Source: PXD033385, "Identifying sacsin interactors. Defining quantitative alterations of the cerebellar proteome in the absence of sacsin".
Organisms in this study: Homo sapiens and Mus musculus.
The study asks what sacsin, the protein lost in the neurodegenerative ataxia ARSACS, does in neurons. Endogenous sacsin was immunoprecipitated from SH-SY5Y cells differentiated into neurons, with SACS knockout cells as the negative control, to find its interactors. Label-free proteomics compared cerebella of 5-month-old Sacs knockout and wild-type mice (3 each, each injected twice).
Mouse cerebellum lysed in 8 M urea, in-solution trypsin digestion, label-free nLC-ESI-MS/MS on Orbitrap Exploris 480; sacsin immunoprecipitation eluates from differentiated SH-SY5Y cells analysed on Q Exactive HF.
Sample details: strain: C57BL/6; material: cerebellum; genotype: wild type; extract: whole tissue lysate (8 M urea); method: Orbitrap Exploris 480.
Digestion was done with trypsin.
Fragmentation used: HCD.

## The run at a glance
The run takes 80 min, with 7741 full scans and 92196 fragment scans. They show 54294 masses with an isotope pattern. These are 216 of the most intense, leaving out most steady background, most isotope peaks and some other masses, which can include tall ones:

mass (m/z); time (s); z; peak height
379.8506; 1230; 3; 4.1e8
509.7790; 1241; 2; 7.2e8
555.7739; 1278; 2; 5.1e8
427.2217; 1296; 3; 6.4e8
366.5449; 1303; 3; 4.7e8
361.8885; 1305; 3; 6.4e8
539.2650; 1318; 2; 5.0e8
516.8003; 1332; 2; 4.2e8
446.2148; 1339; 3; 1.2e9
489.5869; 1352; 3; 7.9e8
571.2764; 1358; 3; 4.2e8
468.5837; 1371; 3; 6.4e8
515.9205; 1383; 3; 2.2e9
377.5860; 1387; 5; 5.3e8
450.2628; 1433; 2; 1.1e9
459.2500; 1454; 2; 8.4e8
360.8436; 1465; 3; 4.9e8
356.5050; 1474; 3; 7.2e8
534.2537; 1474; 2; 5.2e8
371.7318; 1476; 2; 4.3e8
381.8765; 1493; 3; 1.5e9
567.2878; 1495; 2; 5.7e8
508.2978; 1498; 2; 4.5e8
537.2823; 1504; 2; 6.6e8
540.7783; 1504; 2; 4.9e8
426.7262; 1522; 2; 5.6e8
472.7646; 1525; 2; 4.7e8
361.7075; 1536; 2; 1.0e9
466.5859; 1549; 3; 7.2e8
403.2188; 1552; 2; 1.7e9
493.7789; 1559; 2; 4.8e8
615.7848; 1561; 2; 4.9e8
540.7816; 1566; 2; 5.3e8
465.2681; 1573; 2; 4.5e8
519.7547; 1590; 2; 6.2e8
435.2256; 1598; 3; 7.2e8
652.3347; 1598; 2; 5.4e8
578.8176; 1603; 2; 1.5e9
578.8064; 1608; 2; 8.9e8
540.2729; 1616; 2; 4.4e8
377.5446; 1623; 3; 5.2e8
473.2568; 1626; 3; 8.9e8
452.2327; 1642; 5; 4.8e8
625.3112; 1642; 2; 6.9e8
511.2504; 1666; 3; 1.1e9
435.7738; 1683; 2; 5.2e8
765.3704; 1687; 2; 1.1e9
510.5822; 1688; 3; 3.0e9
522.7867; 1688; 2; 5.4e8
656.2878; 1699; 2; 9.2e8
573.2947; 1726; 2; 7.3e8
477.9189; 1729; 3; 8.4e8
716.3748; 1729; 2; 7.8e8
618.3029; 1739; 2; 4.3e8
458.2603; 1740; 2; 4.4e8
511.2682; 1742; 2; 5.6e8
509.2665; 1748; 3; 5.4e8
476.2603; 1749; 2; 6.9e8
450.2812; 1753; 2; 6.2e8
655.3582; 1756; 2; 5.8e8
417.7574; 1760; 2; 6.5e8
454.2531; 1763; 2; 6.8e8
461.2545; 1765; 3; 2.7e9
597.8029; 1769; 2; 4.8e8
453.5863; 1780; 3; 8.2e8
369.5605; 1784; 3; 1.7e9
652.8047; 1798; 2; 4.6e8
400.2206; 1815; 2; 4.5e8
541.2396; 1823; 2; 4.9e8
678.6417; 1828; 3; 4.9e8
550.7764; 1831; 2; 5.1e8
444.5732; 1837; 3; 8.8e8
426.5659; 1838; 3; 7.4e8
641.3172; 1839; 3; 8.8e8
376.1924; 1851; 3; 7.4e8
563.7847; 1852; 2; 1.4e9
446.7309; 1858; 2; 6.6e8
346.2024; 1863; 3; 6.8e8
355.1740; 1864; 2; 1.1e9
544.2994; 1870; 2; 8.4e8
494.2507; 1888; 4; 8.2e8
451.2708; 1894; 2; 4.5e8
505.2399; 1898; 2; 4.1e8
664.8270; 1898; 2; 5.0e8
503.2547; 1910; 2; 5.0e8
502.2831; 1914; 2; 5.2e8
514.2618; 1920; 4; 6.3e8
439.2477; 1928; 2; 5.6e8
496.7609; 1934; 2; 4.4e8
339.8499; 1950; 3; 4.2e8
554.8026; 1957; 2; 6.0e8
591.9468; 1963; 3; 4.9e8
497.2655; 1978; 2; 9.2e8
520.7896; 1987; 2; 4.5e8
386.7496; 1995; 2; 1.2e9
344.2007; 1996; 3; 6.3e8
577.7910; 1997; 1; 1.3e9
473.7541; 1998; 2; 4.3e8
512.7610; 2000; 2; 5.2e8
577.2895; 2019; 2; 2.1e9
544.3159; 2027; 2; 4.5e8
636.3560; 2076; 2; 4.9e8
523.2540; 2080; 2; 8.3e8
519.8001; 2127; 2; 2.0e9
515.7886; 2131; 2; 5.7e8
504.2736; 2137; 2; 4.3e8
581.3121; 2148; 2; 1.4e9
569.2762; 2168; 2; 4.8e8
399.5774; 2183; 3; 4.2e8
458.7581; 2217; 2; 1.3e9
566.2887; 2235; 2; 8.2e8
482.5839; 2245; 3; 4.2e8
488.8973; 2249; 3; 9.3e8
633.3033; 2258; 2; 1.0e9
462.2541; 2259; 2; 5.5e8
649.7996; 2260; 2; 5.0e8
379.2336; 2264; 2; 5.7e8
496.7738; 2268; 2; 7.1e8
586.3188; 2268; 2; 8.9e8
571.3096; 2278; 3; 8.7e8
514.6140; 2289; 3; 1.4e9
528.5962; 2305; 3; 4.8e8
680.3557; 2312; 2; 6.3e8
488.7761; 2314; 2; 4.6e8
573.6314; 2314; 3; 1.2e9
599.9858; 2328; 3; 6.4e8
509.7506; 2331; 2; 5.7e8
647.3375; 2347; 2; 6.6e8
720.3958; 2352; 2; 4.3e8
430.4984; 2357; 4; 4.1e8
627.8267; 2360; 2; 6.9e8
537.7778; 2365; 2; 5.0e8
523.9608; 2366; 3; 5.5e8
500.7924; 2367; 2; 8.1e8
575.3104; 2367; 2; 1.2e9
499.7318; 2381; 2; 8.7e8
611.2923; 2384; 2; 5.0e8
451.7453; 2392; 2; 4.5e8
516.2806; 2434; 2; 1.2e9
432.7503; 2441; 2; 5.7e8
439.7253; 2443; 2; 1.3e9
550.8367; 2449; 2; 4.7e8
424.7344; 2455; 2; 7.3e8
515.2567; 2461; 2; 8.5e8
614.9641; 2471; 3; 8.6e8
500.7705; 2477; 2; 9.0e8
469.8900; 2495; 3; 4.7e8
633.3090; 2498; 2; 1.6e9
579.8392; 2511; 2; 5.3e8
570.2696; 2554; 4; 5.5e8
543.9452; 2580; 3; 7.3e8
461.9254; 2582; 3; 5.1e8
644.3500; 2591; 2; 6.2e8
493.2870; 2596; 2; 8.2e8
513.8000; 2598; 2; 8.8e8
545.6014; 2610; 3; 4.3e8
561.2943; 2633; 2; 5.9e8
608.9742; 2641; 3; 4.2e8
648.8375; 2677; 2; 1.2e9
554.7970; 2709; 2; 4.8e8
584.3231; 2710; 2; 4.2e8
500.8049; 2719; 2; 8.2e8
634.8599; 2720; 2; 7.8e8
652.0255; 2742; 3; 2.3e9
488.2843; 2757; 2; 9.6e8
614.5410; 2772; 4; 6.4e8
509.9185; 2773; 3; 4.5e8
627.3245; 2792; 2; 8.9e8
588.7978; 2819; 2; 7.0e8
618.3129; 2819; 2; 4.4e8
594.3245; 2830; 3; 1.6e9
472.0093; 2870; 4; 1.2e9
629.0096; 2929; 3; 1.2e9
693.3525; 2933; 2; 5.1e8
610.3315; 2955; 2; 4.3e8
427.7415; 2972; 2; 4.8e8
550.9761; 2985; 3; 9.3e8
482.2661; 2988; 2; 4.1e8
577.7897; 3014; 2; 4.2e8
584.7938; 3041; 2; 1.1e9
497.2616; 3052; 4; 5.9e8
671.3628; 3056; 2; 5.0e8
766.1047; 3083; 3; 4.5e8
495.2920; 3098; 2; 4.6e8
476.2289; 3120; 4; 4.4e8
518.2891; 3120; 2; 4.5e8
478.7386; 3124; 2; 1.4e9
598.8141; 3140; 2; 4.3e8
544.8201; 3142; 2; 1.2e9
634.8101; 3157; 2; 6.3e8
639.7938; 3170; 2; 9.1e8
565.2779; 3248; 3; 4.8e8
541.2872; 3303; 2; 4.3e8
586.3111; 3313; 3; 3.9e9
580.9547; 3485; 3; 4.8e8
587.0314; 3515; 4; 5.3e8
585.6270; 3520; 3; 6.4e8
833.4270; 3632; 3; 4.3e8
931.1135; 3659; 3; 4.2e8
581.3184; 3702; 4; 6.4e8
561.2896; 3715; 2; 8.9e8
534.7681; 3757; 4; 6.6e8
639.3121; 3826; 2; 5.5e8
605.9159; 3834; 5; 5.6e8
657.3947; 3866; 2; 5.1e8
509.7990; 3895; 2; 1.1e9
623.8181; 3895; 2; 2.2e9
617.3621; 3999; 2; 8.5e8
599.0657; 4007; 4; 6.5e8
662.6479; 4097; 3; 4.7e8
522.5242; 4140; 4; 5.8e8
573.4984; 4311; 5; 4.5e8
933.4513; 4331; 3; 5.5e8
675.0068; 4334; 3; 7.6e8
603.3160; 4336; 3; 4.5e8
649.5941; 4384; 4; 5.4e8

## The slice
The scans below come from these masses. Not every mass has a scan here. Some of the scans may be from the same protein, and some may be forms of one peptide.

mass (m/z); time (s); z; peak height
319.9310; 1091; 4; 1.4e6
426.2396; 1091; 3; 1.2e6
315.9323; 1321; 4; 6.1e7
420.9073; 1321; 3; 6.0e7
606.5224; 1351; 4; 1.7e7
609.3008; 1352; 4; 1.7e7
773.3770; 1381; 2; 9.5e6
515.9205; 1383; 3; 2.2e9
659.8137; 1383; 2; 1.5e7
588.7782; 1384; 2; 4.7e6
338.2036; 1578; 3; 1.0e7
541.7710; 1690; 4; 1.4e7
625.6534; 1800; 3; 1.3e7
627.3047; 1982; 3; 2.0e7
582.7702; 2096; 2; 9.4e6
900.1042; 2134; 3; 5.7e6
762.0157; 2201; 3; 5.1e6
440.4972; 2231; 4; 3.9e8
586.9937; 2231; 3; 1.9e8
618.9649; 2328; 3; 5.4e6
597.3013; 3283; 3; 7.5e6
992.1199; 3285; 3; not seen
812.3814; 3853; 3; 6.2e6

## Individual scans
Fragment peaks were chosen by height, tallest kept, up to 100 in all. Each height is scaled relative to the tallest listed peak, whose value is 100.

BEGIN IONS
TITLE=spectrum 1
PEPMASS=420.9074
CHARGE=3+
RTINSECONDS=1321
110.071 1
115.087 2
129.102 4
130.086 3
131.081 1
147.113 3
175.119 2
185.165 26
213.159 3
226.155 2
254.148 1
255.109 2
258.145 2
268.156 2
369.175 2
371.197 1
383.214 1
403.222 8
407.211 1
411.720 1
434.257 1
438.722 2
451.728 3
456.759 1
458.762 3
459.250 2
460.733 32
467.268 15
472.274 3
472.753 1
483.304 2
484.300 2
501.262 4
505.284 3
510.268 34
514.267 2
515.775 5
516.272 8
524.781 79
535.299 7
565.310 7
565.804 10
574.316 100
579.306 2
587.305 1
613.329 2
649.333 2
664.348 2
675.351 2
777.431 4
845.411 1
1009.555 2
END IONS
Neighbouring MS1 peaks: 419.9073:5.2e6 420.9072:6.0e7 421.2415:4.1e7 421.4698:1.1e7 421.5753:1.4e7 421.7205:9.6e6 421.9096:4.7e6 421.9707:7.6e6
Fragment annotation:
y1 +K: 147.11
y3 +MR: 434.26
y4 +T: 535.30
y4²⁺: 268.16
y5 +E: 664.35
y6 +L: 777.43
y7²⁺ +R: 467.27
y8²⁺ +D: 524.78
y9²⁺ +V: 574.32
y9³⁺: 383.21
b2 +LV: 213.16
y1-H2O: 129.10
y1-NH3: 130.09
y8-H2O²⁺: 515.78
y8-NH3²⁺: 516.27
y9-H2O²⁺: 565.31
y9-NH3²⁺: 565.80
a2: 185.17
Match: LVDRLETMRK 0.99
Protein: Rabphilin-3A (Rph3a, P47708)

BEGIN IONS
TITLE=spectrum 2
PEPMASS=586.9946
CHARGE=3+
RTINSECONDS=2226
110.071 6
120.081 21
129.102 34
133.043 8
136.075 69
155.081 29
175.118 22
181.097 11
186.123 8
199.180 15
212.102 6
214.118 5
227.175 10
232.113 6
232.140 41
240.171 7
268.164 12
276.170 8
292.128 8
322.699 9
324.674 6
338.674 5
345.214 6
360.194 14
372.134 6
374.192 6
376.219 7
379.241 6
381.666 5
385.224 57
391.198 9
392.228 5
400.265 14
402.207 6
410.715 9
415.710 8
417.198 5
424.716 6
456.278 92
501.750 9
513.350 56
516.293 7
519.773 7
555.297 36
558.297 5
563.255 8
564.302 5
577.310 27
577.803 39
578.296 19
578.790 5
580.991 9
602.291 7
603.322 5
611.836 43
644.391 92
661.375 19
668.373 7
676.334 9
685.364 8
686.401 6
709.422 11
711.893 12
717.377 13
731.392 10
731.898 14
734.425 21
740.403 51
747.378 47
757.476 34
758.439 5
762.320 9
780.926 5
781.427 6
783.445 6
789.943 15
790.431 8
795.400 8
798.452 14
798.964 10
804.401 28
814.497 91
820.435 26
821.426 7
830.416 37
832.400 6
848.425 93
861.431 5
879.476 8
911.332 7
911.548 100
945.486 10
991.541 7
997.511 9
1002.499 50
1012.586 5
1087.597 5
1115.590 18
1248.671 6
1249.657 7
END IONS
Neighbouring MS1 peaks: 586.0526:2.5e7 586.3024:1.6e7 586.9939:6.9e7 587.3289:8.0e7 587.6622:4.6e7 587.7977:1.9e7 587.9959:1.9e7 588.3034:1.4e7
Fragment annotation:
y3 +RPK: 400.27
y4 +I: 513.35
y5 +M: 644.39
y5²⁺: 322.70
y6 +L: 757.48
y6²⁺: 379.24
y7 +G: 814.50
y8 +P: 911.55
y8²⁺: 456.28
y13²⁺: 734.43
y14²⁺ +Q: 798.45
b2 +YQ: 292.13
b4 +DR: 563.26
b5 +L: 676.33
b5²⁺: 338.67
b6 +A: 747.38
b6²⁺: 374.19
b7 +T: 848.43
b7²⁺: 424.72
b8 +P: 945.49
b9 +G: 1002.50
b9²⁺: 501.75
b10 +L: 1115.59
b10²⁺: 558.30
y1-H2O: 129.10
y14-NH3²⁺: 789.94
b7-H2O: 830.42
b7-H2O²⁺: 415.71
a7: 820.44
parent-H2O³⁺: 580.99
int PG: 155.08
int PGL: 268.16
imm(Y): 136.08
Match: YQDRLATPGLMIRPK 0.99
Protein: Sodium/potassium-transporting ATPase subunit beta-2 (Atp1b2, P14231)

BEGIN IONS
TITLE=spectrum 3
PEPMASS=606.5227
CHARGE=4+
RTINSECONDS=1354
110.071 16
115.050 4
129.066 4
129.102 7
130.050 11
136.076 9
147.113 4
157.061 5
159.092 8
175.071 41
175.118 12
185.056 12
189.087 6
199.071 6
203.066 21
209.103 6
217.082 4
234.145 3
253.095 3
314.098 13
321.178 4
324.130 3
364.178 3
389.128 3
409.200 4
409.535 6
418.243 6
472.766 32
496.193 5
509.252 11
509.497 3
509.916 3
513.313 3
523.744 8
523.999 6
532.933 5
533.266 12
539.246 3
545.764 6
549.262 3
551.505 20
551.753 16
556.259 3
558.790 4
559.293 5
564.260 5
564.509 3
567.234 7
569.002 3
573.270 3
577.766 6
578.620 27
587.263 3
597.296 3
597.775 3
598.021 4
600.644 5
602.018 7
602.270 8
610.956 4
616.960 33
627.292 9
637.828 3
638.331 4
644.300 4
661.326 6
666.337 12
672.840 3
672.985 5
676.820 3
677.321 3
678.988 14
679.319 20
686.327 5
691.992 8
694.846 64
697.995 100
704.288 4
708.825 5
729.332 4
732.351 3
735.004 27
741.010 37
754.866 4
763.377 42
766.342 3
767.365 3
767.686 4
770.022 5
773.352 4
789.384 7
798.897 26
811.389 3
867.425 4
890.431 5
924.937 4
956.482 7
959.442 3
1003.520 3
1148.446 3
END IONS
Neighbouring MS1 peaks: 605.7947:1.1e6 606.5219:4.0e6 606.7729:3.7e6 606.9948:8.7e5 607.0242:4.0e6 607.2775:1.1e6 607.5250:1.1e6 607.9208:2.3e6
Fragment annotation:
y1 +R: 175.12
y5: 513.31
y9²⁺: 472.77
y11²⁺ +GD: 558.79
y13²⁺ +GT: 637.83
y14²⁺ +G: 666.34
y15²⁺ +G: 694.85
y16²⁺ +H: 763.38
y16³⁺: 509.25
y17²⁺ +A: 798.90
y17³⁺: 532.93
y18²⁺ +H: 867.43
y18³⁺: 578.62
y19²⁺ +D: 924.94
y19³⁺: 616.96
y20³⁺ +W: 678.99
y21³⁺ +G: 698.00
y21⁴⁺: 523.74
y22³⁺ +E: 741.01
y23³⁺ +S: 770.02
y23⁴⁺: 577.77
b2 +DS: 203.07
b4 +EG: 389.13
y15-NH3²⁺: 686.33
y16-NH3²⁺: 754.87
b2-H2O: 185.06
b3-H2O: 314.10
a2: 175.07
parent-H2O⁴⁺: 602.02
parent-NH3⁴⁺: 602.27
int GG: 115.05
int AG: 129.07
int TS: 189.09
int SE-H2O: 199.07
int HA: 209.10
int SE: 217.08
int DH: 253.10
int DHA: 324.13
int GWDH: 496.19
imm(H): 110.07
imm(W): 159.09
y21⁴⁺ iso1: 524.00
y11²⁺ iso1: 559.29
y13²⁺ iso1: 638.33
y20³⁺ iso1: 679.32
Match: DSEGWDHAHGGGTGDTSRSPAGLR 0.99
Protein: Rabphilin-3A (Rph3a, P47708)
Likely co-fragmented peptide: RM(ox)TSHPVHQYYLTGAQDGSVR, 4+, precursor 605.54. Ions: y4 418.24, y5 533.27, y6 661.33, y8 789.38, y9 890.43, y10 1003.52

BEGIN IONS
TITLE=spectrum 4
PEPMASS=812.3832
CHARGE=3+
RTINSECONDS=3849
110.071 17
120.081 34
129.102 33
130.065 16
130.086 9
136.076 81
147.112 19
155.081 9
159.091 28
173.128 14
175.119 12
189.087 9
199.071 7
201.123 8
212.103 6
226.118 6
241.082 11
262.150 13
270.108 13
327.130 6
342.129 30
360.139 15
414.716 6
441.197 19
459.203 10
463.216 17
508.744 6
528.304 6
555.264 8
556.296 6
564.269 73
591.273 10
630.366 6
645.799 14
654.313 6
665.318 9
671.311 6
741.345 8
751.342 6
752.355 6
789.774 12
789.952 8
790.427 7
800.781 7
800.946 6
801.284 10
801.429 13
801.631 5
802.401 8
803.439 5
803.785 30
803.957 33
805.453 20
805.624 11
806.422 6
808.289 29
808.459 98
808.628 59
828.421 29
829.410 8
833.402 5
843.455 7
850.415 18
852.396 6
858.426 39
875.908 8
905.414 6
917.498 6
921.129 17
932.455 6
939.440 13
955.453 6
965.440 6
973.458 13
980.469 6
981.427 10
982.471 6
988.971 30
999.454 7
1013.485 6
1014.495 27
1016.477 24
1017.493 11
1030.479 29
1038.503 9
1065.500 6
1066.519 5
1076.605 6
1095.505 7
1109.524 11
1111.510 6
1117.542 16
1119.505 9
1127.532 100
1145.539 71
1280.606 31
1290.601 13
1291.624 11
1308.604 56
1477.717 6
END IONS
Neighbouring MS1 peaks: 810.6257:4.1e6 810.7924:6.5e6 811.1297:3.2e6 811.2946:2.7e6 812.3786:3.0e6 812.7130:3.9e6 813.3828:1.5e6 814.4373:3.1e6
Fragment annotation:
y1 +K: 147.11
y4 +SND: 463.22
y5 +Q: 591.27
y8 +GPL: 858.43
y9 +D: 973.46
y10 +G: 1030.48
y11 +P: 1127.53
y11²⁺: 564.27
y12 +Y: 1290.60
y12²⁺: 645.80
y16²⁺: 939.44
y17²⁺ +V: 988.97
y18²⁺ +V: 1038.50
b3 +(ac)-TDT: 360.14
b4 +V: 459.20
b7 +VNR: 828.42
b7²⁺: 414.72
b8 +W: 1014.50
b9 +M: 1145.54
b10 +Y: 1308.60
y1-H2O: 129.10
y1-NH3: 130.09
y9-H2O: 955.45
y11-H2O: 1109.52
y11-H2O²⁺: 555.26
y17-NH3²⁺: 980.47
b2-H2O: 241.08
b3-H2O: 342.13
b4-H2O: 441.20
b6-H2O: 654.31
a9: 1117.54
a10: 1280.61
int PG: 155.08
int TV-CO: 173.13
int TV: 201.12
int PGD: 270.11
int PGDG: 327.13
int VNRW: 556.30
imm(Y): 136.08
imm(W): 159.09
Match: (ac)-TDTVVNRWMYPGDGPLQSNDK 0.99
Protein: Rabphilin-3A (Rph3a, P47708)

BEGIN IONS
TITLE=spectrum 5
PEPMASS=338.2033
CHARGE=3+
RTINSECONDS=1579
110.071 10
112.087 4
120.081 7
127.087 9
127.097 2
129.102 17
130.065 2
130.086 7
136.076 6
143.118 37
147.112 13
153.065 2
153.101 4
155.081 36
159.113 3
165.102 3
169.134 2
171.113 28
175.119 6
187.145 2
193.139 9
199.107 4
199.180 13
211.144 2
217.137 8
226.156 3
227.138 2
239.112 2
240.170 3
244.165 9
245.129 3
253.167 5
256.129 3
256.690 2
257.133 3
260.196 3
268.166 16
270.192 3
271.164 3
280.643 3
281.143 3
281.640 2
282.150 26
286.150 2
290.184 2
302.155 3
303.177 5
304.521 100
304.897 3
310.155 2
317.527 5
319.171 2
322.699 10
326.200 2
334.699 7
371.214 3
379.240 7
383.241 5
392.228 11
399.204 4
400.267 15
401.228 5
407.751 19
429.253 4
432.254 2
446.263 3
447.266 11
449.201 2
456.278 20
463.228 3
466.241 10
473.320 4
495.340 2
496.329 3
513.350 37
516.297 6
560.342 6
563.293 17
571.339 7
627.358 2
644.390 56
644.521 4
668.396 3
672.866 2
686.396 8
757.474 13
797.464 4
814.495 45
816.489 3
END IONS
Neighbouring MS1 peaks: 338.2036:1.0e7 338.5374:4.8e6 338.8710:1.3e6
Relative to scan 2, this peptide measures about 746.37 Da lighter. Recurring here: scan 2's y3, y4, y5, y5²⁺, y6, y6²⁺, y7 and y8²⁺. Shifted by that mass: that scan's b8 to 199.11 (b2 here), b9 to 256.13 (b3 here).
Fragment annotation:
y1 +K: 147.11
y2 +P: 244.17
y3 +R: 400.27
y4 +I: 513.35
y5 +M: 644.39
y5²⁺: 322.70
y6 +L: 757.47
y6²⁺: 379.24
y7 +G: 814.50
y7²⁺: 407.75
y8²⁺ +P: 456.28
y8³⁺: 304.52
b2 +TP: 199.11
b3 +G: 256.13
y1-H2O: 129.10
y1-NH3: 130.09
y2-H2O: 226.16
y2-NH3: 227.14
y3-NH3: 383.24
y4-H2O: 495.34
y5-NH3: 627.36
y7-NH3: 797.46
a2: 171.11
int PGL: 268.17
int GLM: 302.16
int PGLM: 399.20
imm(R-NH3): 112.09
Match: TPGLMIRPK 0.99
Protein: Sodium/potassium-transporting ATPase subunit beta-2 (Atp1b2, P14231)

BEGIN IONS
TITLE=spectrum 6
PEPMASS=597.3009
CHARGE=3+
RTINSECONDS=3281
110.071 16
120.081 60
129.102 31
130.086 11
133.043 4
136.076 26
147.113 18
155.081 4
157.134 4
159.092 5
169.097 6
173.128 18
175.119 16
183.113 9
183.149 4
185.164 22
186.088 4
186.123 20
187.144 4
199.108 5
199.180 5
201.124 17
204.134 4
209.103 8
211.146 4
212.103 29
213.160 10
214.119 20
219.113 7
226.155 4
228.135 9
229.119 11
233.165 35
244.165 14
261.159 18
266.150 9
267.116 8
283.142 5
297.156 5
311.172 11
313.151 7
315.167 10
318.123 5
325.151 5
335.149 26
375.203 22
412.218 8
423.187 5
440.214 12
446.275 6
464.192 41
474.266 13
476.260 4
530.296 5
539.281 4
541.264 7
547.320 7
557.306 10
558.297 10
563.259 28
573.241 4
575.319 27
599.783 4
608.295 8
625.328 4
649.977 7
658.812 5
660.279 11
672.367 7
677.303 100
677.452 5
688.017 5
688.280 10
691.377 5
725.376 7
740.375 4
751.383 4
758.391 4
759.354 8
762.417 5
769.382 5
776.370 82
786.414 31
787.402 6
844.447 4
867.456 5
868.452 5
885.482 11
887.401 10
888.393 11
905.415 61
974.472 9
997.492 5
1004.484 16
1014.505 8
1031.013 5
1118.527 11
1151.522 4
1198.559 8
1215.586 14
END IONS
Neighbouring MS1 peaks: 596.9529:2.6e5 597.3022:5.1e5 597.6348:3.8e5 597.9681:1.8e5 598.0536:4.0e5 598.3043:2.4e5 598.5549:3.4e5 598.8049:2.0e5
Fragment annotation:
y1 +R: 175.12
y2 +C(cam): 335.15
y3 +E: 464.19
y4 +V: 563.26
y5 +N: 677.30
y6 +V: 776.37
y7 +E: 905.42
y8 +V: 1004.48
y9 +N: 1118.53
y10 +P: 1215.59
y10²⁺: 608.30
y11²⁺ +T: 658.81
b2 +FL: 261.16
b3 +N: 375.20
b4 +V: 474.27
b5 +T: 575.32
b6 +P: 672.37
b7 +N: 786.41
b8 +V: 885.48
y2-NH3: 318.12
y5-NH3: 660.28
y7-H2O: 887.40
y7-NH3: 888.39
y10-NH3: 1198.56
y10-NH3²⁺: 599.78
b5-H2O: 557.31
b5-NH3: 558.30
b7-NH3: 769.38
b8-NH3: 868.45
b9-NH3: 997.49
a2: 233.17
a4: 446.28
a5: 547.32
int VT-CO: 173.13
int VT-H2O: 183.11
int NV-CO: 186.12
int TP: 199.11
int VT: 201.12
int PN: 212.10
int NV: 214.12
int LN: 228.14
int VE: 229.12
int NVT-H2O: 297.16
int PNV: 311.17
int TPN: 313.15
int NVT: 315.17
int NVTP: 412.22
int PNVE: 440.21
int PNVEV: 539.28
imm(F): 120.08
imm(C(cam)): 133.04
Match: FLNVTPNVEVNVEC(cam)R 0.99
Protein: Sodium/potassium-transporting ATPase subunit beta-2 (Atp1b2, P14231)

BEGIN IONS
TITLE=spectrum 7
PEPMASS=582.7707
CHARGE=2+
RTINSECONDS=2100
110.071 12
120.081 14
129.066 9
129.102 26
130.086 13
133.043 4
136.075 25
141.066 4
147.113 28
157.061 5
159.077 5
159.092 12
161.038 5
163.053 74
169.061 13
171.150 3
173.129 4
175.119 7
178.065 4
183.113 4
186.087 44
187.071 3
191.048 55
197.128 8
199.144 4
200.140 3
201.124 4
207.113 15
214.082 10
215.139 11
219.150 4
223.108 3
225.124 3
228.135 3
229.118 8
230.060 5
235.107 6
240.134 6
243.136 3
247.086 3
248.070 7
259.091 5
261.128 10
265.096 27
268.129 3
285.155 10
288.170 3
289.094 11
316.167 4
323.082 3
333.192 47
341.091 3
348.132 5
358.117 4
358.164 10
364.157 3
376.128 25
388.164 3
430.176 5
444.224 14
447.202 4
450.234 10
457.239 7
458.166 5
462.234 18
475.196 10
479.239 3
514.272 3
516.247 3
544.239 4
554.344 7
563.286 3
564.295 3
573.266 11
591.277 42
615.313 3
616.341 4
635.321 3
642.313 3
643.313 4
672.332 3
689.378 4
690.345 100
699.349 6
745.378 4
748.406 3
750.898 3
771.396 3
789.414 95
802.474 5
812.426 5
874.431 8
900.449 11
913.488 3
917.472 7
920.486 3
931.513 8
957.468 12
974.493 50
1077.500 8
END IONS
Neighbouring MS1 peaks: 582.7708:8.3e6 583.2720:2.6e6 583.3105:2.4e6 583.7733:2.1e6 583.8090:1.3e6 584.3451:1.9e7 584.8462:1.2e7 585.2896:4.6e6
Fragment annotation:
y1 +K: 147.11
y2 +W: 333.19
y3 +E: 462.23
y4 +E: 591.28
y5 +V: 690.35
y6 +V: 789.41
y7 +Q: 917.47
y8 +G: 974.49
y9 +C: 1077.50
b2 +SC: 191.05
b3 +G: 248.07
b4 +Q: 376.13
b5 +V: 475.20
y1-H2O: 129.10
y1-NH3: 130.09
y2-NH3: 316.17
y3-H2O: 444.22
y4-H2O: 573.27
y5-H2O: 672.33
y6-H2O: 771.40
y7-NH3: 900.45
y7-H2O²⁺: 450.23
y8-NH3: 957.47
y8-NH3²⁺: 479.24
b3-H2O: 230.06
b4-H2O: 358.12
b5-NH3: 458.17
a2: 163.05
a4: 348.13
a5: 447.20
int CG-CO: 133.04
int CG: 161.04
int VV-CO: 171.15
int GQ: 186.09
int VV: 199.14
int QV-CO: 200.14
int VE-CO: 201.12
int QV: 228.14
int VE: 229.12
int EE: 259.09
int GQV: 285.16
int CGQ: 289.09
int CGQV: 388.16
int VEEW: 544.24
imm(W): 159.09
Match: SCGQVVEEWK 0.99
Protein: Sodium/potassium-transporting ATPase subunit beta-2 (Atp1b2, P14231)

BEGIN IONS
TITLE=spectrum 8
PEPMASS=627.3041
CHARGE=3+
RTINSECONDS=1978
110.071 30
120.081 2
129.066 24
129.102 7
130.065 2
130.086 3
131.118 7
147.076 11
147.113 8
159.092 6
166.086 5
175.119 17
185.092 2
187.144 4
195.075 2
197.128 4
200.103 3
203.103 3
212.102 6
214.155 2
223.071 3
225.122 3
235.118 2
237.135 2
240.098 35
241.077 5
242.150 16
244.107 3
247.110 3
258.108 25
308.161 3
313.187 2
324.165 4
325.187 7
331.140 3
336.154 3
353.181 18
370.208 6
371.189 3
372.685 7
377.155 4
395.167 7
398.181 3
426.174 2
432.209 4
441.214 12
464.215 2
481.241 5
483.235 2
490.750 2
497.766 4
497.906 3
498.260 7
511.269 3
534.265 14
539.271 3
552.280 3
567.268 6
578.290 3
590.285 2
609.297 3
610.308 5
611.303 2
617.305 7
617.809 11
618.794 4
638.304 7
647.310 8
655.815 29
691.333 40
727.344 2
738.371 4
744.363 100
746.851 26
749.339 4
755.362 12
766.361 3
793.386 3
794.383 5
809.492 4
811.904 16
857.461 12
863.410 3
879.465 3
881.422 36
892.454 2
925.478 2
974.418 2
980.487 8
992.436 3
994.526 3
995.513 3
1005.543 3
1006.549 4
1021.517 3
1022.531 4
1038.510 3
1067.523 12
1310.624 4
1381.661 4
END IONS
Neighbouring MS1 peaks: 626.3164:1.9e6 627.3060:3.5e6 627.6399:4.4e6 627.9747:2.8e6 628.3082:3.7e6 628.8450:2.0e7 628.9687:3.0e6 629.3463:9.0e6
Fragment annotation:
y1 +R: 175.12
y5: 590.29
y6 +G: 647.31
y7 +P: 744.36
y7²⁺: 372.69
y8 +H: 881.42
y8²⁺: 441.21
y9 +V: 980.49
y9²⁺: 490.75
y10 +S: 1067.52
y10²⁺: 534.27
y12 +GW: 1310.62
y12²⁺: 655.82
y13 +A: 1381.66
y13²⁺: 691.33
y14²⁺ +Q: 755.36
y15²⁺ +L: 811.90
b2 +EQ: 258.11
b3 +L: 371.19
b11²⁺: 617.31
y8-H2O: 863.41
y8-H2O²⁺: 432.21
y11-NH3²⁺: 618.79
y14-NH3²⁺: 746.85
b2-H2O: 240.10
b3-H2O: 353.18
b4-H2O: 481.24
b5-H2O: 552.28
b6-H2O: 609.30
int AG: 129.07
int QA: 200.10
int QL-CO: 214.16
int HP: 235.12
int VH: 237.14
int QL: 242.15
int GW: 244.11
int LQA: 313.19
int SVH: 324.17
int GWS: 331.14
int QLQ: 370.21
imm(H): 110.07
imm(W): 159.09
Match: EQLQAGWSVHPGAQTDR 0.99
Protein: Rabphilin-3A (Rph3a, P47708)

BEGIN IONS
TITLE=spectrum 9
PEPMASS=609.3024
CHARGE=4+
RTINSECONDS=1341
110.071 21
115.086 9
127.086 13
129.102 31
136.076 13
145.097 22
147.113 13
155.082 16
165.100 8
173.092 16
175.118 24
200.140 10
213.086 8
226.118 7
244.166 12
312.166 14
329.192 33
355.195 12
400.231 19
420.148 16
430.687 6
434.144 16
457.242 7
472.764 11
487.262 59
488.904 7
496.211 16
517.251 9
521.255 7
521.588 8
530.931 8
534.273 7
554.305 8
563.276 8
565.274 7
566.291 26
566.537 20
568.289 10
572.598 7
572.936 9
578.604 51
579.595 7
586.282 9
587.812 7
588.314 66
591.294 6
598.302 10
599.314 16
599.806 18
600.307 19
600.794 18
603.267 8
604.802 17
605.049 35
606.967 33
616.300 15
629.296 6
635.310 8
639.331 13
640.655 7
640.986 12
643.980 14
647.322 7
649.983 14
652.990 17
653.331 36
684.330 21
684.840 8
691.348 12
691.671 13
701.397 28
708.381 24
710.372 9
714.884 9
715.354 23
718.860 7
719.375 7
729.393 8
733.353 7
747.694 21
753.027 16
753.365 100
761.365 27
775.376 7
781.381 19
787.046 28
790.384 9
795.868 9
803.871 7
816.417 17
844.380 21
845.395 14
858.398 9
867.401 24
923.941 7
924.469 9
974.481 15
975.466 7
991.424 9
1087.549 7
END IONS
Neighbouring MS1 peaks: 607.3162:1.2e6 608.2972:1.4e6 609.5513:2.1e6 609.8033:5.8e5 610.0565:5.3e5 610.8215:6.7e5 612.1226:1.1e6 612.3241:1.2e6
Fragment annotation:
y1 +R: 175.12
y3 +PG: 329.19
y3²⁺: 165.10
y4 +A: 400.23
y5 +S: 487.26
y6 +T: 588.31
y7 +L: 701.40
y8 +D: 816.42
y9²⁺ +P: 457.24
y11²⁺ +PG: 534.27
y21⁴⁺: 566.29
b7²⁺: 430.69
b12²⁺: 684.33
b13³⁺ +P: 488.90
b14²⁺ +G: 761.37
b16²⁺ +PD: 867.40
b16³⁺: 578.60
b17²⁺ +L: 923.94
b17³⁺: 616.30
b18²⁺ +T: 974.48
b18³⁺: 649.98
y3-NH3: 312.17
b16-H2O²⁺: 858.40
parent-H2O⁴⁺: 604.80
parent-NH3⁴⁺: 605.05
int APG: 226.12
Match: GDMEDRRPPGQKPGPDLTSAPGR 0.99
Protein: Rabphilin-3A (Rph3a, P47708)

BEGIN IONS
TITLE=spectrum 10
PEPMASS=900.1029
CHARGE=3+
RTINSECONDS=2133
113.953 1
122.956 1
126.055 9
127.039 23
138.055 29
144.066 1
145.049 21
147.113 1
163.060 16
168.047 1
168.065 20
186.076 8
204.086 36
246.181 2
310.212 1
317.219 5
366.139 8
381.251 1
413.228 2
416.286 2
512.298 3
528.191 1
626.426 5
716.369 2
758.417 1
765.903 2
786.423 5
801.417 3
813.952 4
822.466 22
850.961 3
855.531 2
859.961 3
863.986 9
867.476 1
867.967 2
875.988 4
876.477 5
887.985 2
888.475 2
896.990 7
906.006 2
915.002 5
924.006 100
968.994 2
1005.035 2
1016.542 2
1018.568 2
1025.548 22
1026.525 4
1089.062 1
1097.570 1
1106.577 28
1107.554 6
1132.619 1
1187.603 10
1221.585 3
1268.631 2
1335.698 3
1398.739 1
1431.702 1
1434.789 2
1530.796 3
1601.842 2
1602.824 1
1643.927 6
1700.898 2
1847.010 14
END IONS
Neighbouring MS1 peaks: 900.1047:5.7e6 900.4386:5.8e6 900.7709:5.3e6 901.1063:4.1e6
Fragment annotation:
y1 +K: 147.11
y2 +V: 246.18
y3 +A: 317.22
y4 +V: 416.29
y6 +PL: 626.43
y8 +TQ: 855.53
y10 +NY: 1132.62
y13²⁺ +FHV: 758.42
b3 +KFH: 413.23
b4 +V: 512.30
b12: 1398.74
ox HexNAc fragment: 138.06
ox HexNAc fragment: 144.07
ox HexNAc-2H2O: 168.07
ox HexNAc-H2O: 186.08
ox HexNAc: 204.09
ox HexHexNAc: 366.14
ox Hex2HexNAc: 528.19
Y0²⁺: 822.47
Y1²⁺: 924.01
Y2²⁺: 1025.55
Y3²⁺: 1106.58
Y4²⁺: 1187.60
Y5²⁺: 1268.63
Y0: 1643.93
Y1: 1847.01
int PLV: 310.21
int PLVA: 381.25
Match: KFHVN(HexNAc2Hex4)YTQPLVAVK 0.90
Protein: Sodium/potassium-transporting ATPase subunit beta-2 (Atp1b2, P14231)

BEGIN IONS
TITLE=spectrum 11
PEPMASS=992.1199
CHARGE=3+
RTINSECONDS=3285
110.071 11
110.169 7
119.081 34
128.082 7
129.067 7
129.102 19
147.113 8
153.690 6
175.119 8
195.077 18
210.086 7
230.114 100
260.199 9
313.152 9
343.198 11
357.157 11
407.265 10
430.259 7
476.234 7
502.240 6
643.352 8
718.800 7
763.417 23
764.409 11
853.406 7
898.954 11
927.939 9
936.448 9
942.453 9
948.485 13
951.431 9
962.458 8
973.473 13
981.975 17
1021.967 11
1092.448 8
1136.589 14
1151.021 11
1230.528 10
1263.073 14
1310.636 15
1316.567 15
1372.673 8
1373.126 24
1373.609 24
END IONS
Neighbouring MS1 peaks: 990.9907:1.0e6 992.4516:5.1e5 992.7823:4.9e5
Fragment annotation:
y1 +K: 147.11
y2 +I: 260.20
y3 +F: 407.27
y6 +PC(cam)V: 763.42
y8 +GQ: 948.49
y10 +ST: 1136.59
y18²⁺: 1021.97
y22²⁺: 1230.53
y24²⁺ +GD: 1316.57
y25²⁺ +L: 1373.13
b2 +TQ: 230.11
b3 +L: 343.20
y1-H2O: 129.10
int PC(cam)V: 357.16
imm(H): 110.07
Match: TQLGDC(cam)SGIGDPTH(ox)YGYSTGQPC(cam)VFIK 0.15; TQLGDC(cam)SGIGDP(ox)THYGYSTGQPC(cam)VFIK 0.15
The fragments leave the site open.
Protein: Sodium/potassium-transporting ATPase subunit beta-2 (Atp1b2, P14231), if the peptide is right

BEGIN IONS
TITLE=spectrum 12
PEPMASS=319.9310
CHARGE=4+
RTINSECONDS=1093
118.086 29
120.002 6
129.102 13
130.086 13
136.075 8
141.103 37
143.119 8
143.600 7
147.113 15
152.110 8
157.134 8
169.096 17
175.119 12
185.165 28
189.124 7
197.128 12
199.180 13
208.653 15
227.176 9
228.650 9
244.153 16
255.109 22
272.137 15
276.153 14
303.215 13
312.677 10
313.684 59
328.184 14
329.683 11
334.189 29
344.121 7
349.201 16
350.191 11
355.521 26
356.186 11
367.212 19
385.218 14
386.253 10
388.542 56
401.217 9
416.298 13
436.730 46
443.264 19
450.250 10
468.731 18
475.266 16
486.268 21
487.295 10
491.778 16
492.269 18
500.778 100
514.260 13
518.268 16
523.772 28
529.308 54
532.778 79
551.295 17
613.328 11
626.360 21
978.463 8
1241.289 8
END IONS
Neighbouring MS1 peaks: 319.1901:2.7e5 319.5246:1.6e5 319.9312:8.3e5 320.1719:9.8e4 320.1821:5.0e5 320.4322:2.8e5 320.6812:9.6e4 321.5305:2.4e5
Against scan 1, this peptide measures about 15.99 Da heavier. Recurring here: that scan's y1. Moved by the same mass, divided by the ion's charge: that scan's y3 to 450.25, y4 to 551.30, y4²⁺ to 276.15, y7²⁺ to 475.27, y8²⁺ to 532.78.
Fragment annotation:
y1 +K: 147.11
y2 +R: 303.22
y2²⁺: 152.11
y3 +M(ox): 450.25
y4 +T: 551.30
y4²⁺: 276.15
y7²⁺ +RLE: 475.27
y8²⁺ +D: 532.78
y8³⁺: 355.52
y9³⁺ +V: 388.54
b3 +LVD: 328.18
y1-H2O: 129.10
y1-NH3: 130.09
y2-NH3²⁺: 143.60
y3-CH4SO: 386.25
y4-CH4SO: 487.30
y4-CH4SO²⁺: 244.15
y7-CH4SO²⁺: 443.26
y8-CH4SO²⁺: 500.78
y8-H2O²⁺: 523.77
a2: 185.17
int DRL: 385.22
int DRLE: 514.26
Match: LVDRLETM(ox)RK 0.99
Protein: Rabphilin-3A (Rph3a, P47708)

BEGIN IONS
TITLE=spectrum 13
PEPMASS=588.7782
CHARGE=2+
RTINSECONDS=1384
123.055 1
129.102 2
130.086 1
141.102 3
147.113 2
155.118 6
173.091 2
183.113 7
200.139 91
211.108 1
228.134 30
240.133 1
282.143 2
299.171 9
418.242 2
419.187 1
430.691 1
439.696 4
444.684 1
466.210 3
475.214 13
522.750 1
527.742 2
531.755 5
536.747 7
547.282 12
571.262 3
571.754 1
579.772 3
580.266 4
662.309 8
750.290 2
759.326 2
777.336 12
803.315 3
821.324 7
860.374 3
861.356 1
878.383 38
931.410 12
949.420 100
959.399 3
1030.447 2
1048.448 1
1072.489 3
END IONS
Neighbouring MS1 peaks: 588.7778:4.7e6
Fragment annotation:
y1 +K: 147.11
y3 +RD: 418.24
y4 +E: 547.28
y5 +D: 662.31
y6 +D: 777.34
y7 +T: 878.38
y7²⁺: 439.70
y8 +A: 949.42
y8²⁺: 475.21
y9²⁺ +I: 531.76
b2 +NI: 228.13
b3 +A: 299.17
b9: 1030.45
y1-H2O: 129.10
y1-NH3: 130.09
y7-H2O: 860.37
y7-NH3: 861.36
y7-H2O²⁺: 430.69
y8-H2O: 931.41
y8-H2O²⁺: 466.21
y9-H2O²⁺: 522.75
b2-NH3: 211.11
b3-NH3: 282.14
a2: 200.14
parent-H2O²⁺: 579.77
parent-NH3²⁺: 580.27
int AT: 173.09
Match: NIATDDERDK 0.99
Protein: Sodium/potassium-transporting ATPase subunit beta-2 (Atp1b2, P14231)

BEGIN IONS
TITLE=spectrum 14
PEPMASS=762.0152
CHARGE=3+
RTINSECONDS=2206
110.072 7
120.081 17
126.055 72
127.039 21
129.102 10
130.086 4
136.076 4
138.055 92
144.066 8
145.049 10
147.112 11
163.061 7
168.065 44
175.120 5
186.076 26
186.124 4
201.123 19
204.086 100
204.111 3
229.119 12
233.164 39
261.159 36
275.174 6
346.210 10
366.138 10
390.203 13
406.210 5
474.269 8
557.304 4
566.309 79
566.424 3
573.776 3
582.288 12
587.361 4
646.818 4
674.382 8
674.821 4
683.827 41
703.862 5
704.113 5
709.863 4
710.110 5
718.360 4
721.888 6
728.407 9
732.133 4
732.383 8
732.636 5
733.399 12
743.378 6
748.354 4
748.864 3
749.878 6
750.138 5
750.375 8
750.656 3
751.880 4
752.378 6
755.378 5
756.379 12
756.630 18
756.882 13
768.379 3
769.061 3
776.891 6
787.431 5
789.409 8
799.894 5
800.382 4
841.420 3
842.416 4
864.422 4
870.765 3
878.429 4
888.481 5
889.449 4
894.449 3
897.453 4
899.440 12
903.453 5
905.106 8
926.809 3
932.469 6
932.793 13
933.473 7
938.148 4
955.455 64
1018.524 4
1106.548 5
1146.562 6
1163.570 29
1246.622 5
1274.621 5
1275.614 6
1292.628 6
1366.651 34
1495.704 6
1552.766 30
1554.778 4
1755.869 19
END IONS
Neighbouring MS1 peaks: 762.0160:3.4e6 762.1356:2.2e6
Fragment annotation:
y1 +K: 147.11
y2 +Q: 275.17
y3 +A: 346.21
y4 +Q: 474.27
y5 +I: 587.36
y6 +S: 674.38
y7 +D: 789.41
y8 +N: 903.45
y10 +PY: 1163.57
y10²⁺: 582.29
y11 +E: 1292.63
y11²⁺: 646.82
b2 +FL: 261.16
b3 +E: 390.20
y1-H2O: 129.10
y1-NH3: 130.09
y10-NH3: 1146.56
y10-NH3²⁺: 573.78
y11-H2O: 1274.62
a2: 233.16
ox HexNAc fragment: 138.06
ox HexNAc fragment: 144.07
ox HexNAc-2H2O: 168.07
ox HexNAc-H2O: 186.08
ox HexNAc: 204.09
ox HexHexNAc: 366.14
Y0²⁺: 776.89
Y1²⁺: 878.43
Y0: 1552.77
Y1: 1755.87
int SI: 201.12
imm(F): 120.08
imm(Y): 136.08
y11-H2O iso1: 1275.61
Match: FLEPYN(HexNAc2Hex2)DSIQAQK isolated at M+1 0.90
Protein: Sodium/potassium-transporting ATPase subunit beta-2 (Atp1b2, P14231)

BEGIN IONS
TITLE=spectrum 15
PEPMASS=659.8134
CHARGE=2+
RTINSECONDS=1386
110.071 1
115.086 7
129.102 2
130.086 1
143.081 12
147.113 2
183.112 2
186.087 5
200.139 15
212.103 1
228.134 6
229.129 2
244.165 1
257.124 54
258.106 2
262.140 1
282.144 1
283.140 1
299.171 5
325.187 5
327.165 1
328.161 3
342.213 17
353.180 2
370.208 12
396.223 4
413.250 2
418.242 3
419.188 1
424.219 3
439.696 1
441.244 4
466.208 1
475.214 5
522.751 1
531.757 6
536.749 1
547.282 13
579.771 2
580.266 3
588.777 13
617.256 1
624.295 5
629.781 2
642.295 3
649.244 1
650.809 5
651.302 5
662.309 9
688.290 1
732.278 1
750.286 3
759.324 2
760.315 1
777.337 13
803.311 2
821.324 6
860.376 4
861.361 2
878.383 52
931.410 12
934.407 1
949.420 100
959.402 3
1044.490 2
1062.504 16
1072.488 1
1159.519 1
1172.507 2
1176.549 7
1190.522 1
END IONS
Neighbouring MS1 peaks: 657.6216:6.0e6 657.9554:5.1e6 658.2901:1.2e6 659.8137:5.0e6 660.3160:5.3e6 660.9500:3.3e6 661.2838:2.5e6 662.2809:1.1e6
Against scan 13, this peptide measures about 142.07 Da heavier. The peaks in common include that scan's y4, y5, y6, y7, y7²⁺, y8, y8²⁺ and y9²⁺. Moved by the same mass: that scan's b2 to 370.21 (b4 here), b3 to 441.24 (b5 here), b9 to 1172.51 (b11 here).
Fragment annotation:
y1 +K: 147.11
y2 +D: 262.14
y3 +R: 418.24
y4 +E: 547.28
y5 +D: 662.31
y6 +D: 777.34
y7 +T: 878.38
y7²⁺: 439.70
y8 +A: 949.42
y8²⁺: 475.21
y9 +I: 1062.50
y9²⁺: 531.76
y10 +N: 1176.55
y10²⁺: 588.78
y11²⁺ +A: 624.30
b2 +AA: 143.08
b3 +N: 257.12
b4 +I: 370.21
b5 +A: 441.24
b11: 1172.51
y1-H2O: 129.10
y1-NH3: 130.09
y6-H2O: 759.32
y6-NH3: 760.32
y7-H2O: 860.38
y7-NH3: 861.36
y8-H2O: 931.41
y8-H2O²⁺: 466.21
y9-H2O: 1044.49
y9-H2O²⁺: 522.75
y10-NH3: 1159.52
y10-H2O²⁺: 579.77
y10-NH3²⁺: 580.27
b4-NH3: 353.18
b5-NH3: 424.22
a2: 115.09
a3: 229.13
a4: 342.21
a5: 413.25
parent-H2O²⁺: 650.81
parent-NH3²⁺: 651.30
int AN: 186.09
int NI-CO: 200.14
int NI: 228.13
int ANI: 299.17
Match: AANIATDDERDK 0.99
Protein: Sodium/potassium-transporting ATPase subunit beta-2 (Atp1b2, P14231)

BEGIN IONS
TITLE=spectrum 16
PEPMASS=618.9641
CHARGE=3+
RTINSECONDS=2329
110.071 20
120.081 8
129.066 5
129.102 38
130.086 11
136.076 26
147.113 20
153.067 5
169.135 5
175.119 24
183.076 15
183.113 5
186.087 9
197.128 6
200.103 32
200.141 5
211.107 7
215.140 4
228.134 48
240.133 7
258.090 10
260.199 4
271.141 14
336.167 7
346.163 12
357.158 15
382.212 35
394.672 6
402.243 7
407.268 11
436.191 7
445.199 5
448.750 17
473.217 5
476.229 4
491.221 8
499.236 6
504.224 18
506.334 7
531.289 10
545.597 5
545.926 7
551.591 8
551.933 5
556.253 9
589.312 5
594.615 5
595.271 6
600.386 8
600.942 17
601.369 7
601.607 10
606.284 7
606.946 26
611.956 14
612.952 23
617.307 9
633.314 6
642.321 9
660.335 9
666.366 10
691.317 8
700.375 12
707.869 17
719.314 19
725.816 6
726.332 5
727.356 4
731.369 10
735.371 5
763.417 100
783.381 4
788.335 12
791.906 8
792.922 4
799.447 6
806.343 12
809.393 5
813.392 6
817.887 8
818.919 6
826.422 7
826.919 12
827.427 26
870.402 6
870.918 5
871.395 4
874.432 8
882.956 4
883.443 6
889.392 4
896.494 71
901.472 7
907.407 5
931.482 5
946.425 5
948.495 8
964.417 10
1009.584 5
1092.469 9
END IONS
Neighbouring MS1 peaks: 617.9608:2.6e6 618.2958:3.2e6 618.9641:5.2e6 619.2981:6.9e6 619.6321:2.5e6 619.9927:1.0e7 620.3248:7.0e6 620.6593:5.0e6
Fragment annotation:
y1 +K: 147.11
y2 +I: 260.20
y3 +F: 407.27
y4 +V: 506.33
y5 +C(cam): 666.37
y6 +P: 763.42
y6²⁺: 382.21
y8 +GQ: 948.50
b3 +PTH: 336.17
b4 +Y: 499.24
b5 +G: 556.25
b6 +Y: 719.31
b7 +S: 806.34
b8 +T: 907.41
b9 +G: 964.42
b10 +Q: 1092.47
b11²⁺ +P: 595.27
y1-H2O: 129.10
y1-NH3: 130.09
y8-NH3: 931.48
y15-H2O²⁺: 870.40
y15-NH3²⁺: 870.92
b7-H2O: 788.34
b7-H2O²⁺: 394.67
b8-H2O: 889.39
b8-H2O²⁺: 445.20
a6: 691.32
int PC(cam)V: 357.16
int PC(cam)VF: 504.22
imm(H): 110.07
imm(F): 120.08
imm(Y): 136.08
Match: PTHYGYSTGQPC(cam)VFIK 0.99
Protein: Sodium/potassium-transporting ATPase subunit beta-2 (Atp1b2, P14231)

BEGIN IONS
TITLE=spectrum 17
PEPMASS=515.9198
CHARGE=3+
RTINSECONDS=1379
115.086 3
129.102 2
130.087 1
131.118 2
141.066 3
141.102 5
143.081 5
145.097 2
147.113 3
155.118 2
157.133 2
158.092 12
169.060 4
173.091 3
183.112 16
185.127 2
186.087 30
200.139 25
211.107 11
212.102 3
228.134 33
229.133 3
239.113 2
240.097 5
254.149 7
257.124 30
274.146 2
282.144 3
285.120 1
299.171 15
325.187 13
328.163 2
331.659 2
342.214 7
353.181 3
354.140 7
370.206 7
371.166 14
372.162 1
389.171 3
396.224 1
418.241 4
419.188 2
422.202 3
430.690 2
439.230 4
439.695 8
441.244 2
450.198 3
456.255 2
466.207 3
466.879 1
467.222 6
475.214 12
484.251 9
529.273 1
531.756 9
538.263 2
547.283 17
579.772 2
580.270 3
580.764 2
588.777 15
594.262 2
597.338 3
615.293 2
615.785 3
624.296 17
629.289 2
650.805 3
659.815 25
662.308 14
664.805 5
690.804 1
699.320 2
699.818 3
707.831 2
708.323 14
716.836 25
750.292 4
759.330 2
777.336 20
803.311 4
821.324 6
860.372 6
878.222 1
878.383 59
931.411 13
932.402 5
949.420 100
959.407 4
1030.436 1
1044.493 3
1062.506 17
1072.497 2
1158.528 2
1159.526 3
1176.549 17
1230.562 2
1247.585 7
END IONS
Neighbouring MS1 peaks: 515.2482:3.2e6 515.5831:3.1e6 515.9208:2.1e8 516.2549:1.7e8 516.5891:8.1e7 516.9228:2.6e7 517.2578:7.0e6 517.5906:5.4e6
Compared with scan 15, this peptide measures about 227.13 Da heavier. The two peak together, so the shorter may have broken off the longer in the ion source. Shared peaks include scan 15's y7²⁺, y8, y8²⁺, y9, y9²⁺, y10, y10²⁺ and y11²⁺. Moved by the same mass: that scan's b2 to 370.21 (b4 here), b3 to 484.25 (b5 here), b4 to 597.34 (b6 here).
Fragment annotation:
y1 +K: 147.11
y3 +RD: 418.24
y4 +E: 547.28
y4²⁺: 274.15
y5 +D: 662.31
y5²⁺: 331.66
y6 +D: 777.34
y6²⁺: 389.17
y7 +T: 878.38
y7²⁺: 439.70
y8 +A: 949.42
y8²⁺: 475.21
y9 +I: 1062.51
y9²⁺: 531.76
y10 +N: 1176.55
y10²⁺: 588.78
y11 +A: 1247.59
y11²⁺: 624.30
y12²⁺ +A: 659.82
y13²⁺ +N: 716.84
b2 +IN: 228.13
b3 +A: 299.17
b4 +A: 370.21
b5 +N: 484.25
b6 +I: 597.34
y1-H2O: 129.10
y1-NH3: 130.09
y4-H2O: 529.27
y6-H2O: 759.33
y7-H2O: 860.37
y7-H2O²⁺: 430.69
y8-H2O: 931.41
y8-NH3: 932.40
y8-H2O²⁺: 466.21
y9-H2O: 1044.49
y10-H2O: 1158.53
y10-NH3: 1159.53
y10-H2O²⁺: 579.77
y10-NH3²⁺: 580.27
y11-NH3: 1230.56
y11-H2O²⁺: 615.29
y11-NH3²⁺: 615.79
y12-H2O²⁺: 650.81
y13-H2O²⁺: 707.83
y13-NH3²⁺: 708.32
b2-NH3: 211.11
b3-NH3: 282.14
b4-NH3: 353.18
b5-NH3: 467.22
a2: 200.14
a4: 342.21
a5: 456.26
int AA-CO: 115.09
int AA: 143.08
int AT-CO: 145.10
int IA-CO: 157.13
int NA-CO: 158.09
int AT: 173.09
int IA: 185.13
int NA: 186.09
int NAA: 257.12
int NAAN: 371.17
Match: INAANIATDDERDK 0.99
Protein: Sodium/potassium-transporting ATPase subunit beta-2 (Atp1b2, P14231)

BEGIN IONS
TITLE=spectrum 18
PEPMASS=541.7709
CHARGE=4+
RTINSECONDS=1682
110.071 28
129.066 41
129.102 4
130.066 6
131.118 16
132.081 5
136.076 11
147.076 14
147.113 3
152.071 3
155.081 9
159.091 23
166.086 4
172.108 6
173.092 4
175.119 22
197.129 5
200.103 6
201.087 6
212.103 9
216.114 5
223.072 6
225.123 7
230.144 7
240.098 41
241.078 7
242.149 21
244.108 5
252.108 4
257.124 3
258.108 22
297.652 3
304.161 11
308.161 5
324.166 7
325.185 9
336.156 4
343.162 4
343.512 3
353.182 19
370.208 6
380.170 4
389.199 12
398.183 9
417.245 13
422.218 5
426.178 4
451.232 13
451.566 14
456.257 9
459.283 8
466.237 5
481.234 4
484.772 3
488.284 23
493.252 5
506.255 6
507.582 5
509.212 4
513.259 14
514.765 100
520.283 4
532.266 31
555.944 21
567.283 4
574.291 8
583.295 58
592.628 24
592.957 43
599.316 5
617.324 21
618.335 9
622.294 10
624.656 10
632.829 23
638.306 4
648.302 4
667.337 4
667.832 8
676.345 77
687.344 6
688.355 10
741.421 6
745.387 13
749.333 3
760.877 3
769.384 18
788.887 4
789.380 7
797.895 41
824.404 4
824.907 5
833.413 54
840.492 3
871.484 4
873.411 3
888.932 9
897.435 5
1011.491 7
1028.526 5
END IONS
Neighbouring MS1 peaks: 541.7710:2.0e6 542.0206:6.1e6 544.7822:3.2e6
Against scan 8, the neutral mass is about 284.16 Da heavier. Recurring here: scan 8's b2 and y1. Moved by the same mass, divided by the ion's charge: that scan's y7 to 1028.53 (y9 here), y7²⁺ to 514.77 (y9²⁺ here), y8²⁺ to 583.30 (y10²⁺ here), y9²⁺ to 632.83 (y11²⁺ here), y10²⁺ to 676.35 (y12²⁺ here).
Fragment annotation:
y1 +R: 175.12
y3 +RQ: 459.28
y3²⁺: 230.14
y8²⁺: 466.24
y9 +P: 1028.53
y9²⁺: 514.77
y9³⁺: 343.51
y10²⁺ +H: 583.30
y10³⁺: 389.20
y11²⁺ +V: 632.83
y11³⁺: 422.22
y12²⁺ +S: 676.35
y12³⁺: 451.23
y13²⁺ +W: 769.38
y13³⁺: 513.26
y14²⁺ +G: 797.90
y14³⁺: 532.27
y15²⁺ +A: 833.41
y15³⁺: 555.94
y16²⁺ +Q: 897.44
b2 +EQ: 258.11
y9-NH3: 1011.49
y9-NH3²⁺: 506.26
y10-H2O²⁺: 574.29
y12-H2O²⁺: 667.34
y12-NH3²⁺: 667.83
y13-NH3²⁺: 760.88
y14-H2O²⁺: 788.89
y14-NH3²⁺: 789.38
y15-H2O²⁺: 824.40
y15-NH3²⁺: 824.91
y16-NH3²⁺: 888.93
b2-H2O: 240.10
b3-H2O: 353.18
int AG: 129.07
int PG: 155.08
int QA-CO: 172.11
int QA: 200.10
int GW-CO: 216.11
int QL: 242.15
int GW: 244.11
int QAG: 257.12
int SVH: 324.17
int QLQ: 370.21
imm(H): 110.07
imm(W): 159.09
y12³⁺ iso1: 451.57
Match: EQLQAGWSVHPGAQTDRQR 0.99
Protein: Rabphilin-3A (Rph3a, P47708)

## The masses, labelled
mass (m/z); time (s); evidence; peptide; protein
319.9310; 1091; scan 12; LVDRLETM(ox)RK; Rph3a
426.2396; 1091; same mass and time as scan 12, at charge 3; LVDRLETM(ox)RK; Rph3a
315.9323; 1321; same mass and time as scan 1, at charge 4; LVDRLETMRK; Rph3a
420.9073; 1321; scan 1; LVDRLETMRK; Rph3a
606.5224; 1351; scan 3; DSEGWDHAHGGGTGDTSRSPAGLR; Rph3a
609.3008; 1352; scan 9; GDMEDRRPPGQKPGPDLTSAPGR; Rph3a
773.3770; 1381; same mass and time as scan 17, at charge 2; INAANIATDDERDK; Atp1b2
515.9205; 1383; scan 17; INAANIATDDERDK; Atp1b2
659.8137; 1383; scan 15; AANIATDDERDK; Atp1b2
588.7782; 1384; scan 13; NIATDDERDK; Atp1b2
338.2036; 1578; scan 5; TPGLMIRPK; Atp1b2
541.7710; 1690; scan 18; EQLQAGWSVHPGAQTDRQR; Rph3a
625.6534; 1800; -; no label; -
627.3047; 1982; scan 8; EQLQAGWSVHPGAQTDR; Rph3a
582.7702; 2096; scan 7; SCGQVVEEWK; Atp1b2
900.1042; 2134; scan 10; KFHVN(HexNAc2Hex4)YTQPLVAVK; Atp1b2
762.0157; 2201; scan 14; FLEPYN(HexNAc2Hex2)DSIQAQK isolated at M+1; Atp1b2
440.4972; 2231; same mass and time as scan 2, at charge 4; YQDRLATPGLMIRPK; Atp1b2
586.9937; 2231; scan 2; YQDRLATPGLMIRPK; Atp1b2
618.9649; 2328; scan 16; PTHYGYSTGQPC(cam)VFIK; Atp1b2
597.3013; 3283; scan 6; FLNVTPNVEVNVEC(cam)R; Atp1b2
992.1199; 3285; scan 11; TQLGDC(cam)SGIGDPTH(ox)YGYSTGQPC(cam)VFIK (only a guess); Atp1b2, if the peptide is right
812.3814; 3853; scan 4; (ac)-TDTVVNRWMYPGDGPLQSNDK; Rph3a

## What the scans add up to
- Scans 1, 3, 4, 8, 9, 12 and 18: 6 peptides of Rabphilin-3A (Rph3a, P47708). These scans cover residues 2-41, 75-84, 201-223 and 244-267 of its 681 residues.
- Scans 2, 5, 6, 7, 10, 13, 14, 15, 16 and 17: 10 peptides of Sodium/potassium-transporting ATPase subunit beta-2 (Atp1b2, P14231). These scans cover residues 9-18, 73-87, 113-125, 166-181 and 234-276 of its 290 residues. Scan 11 may belong here too.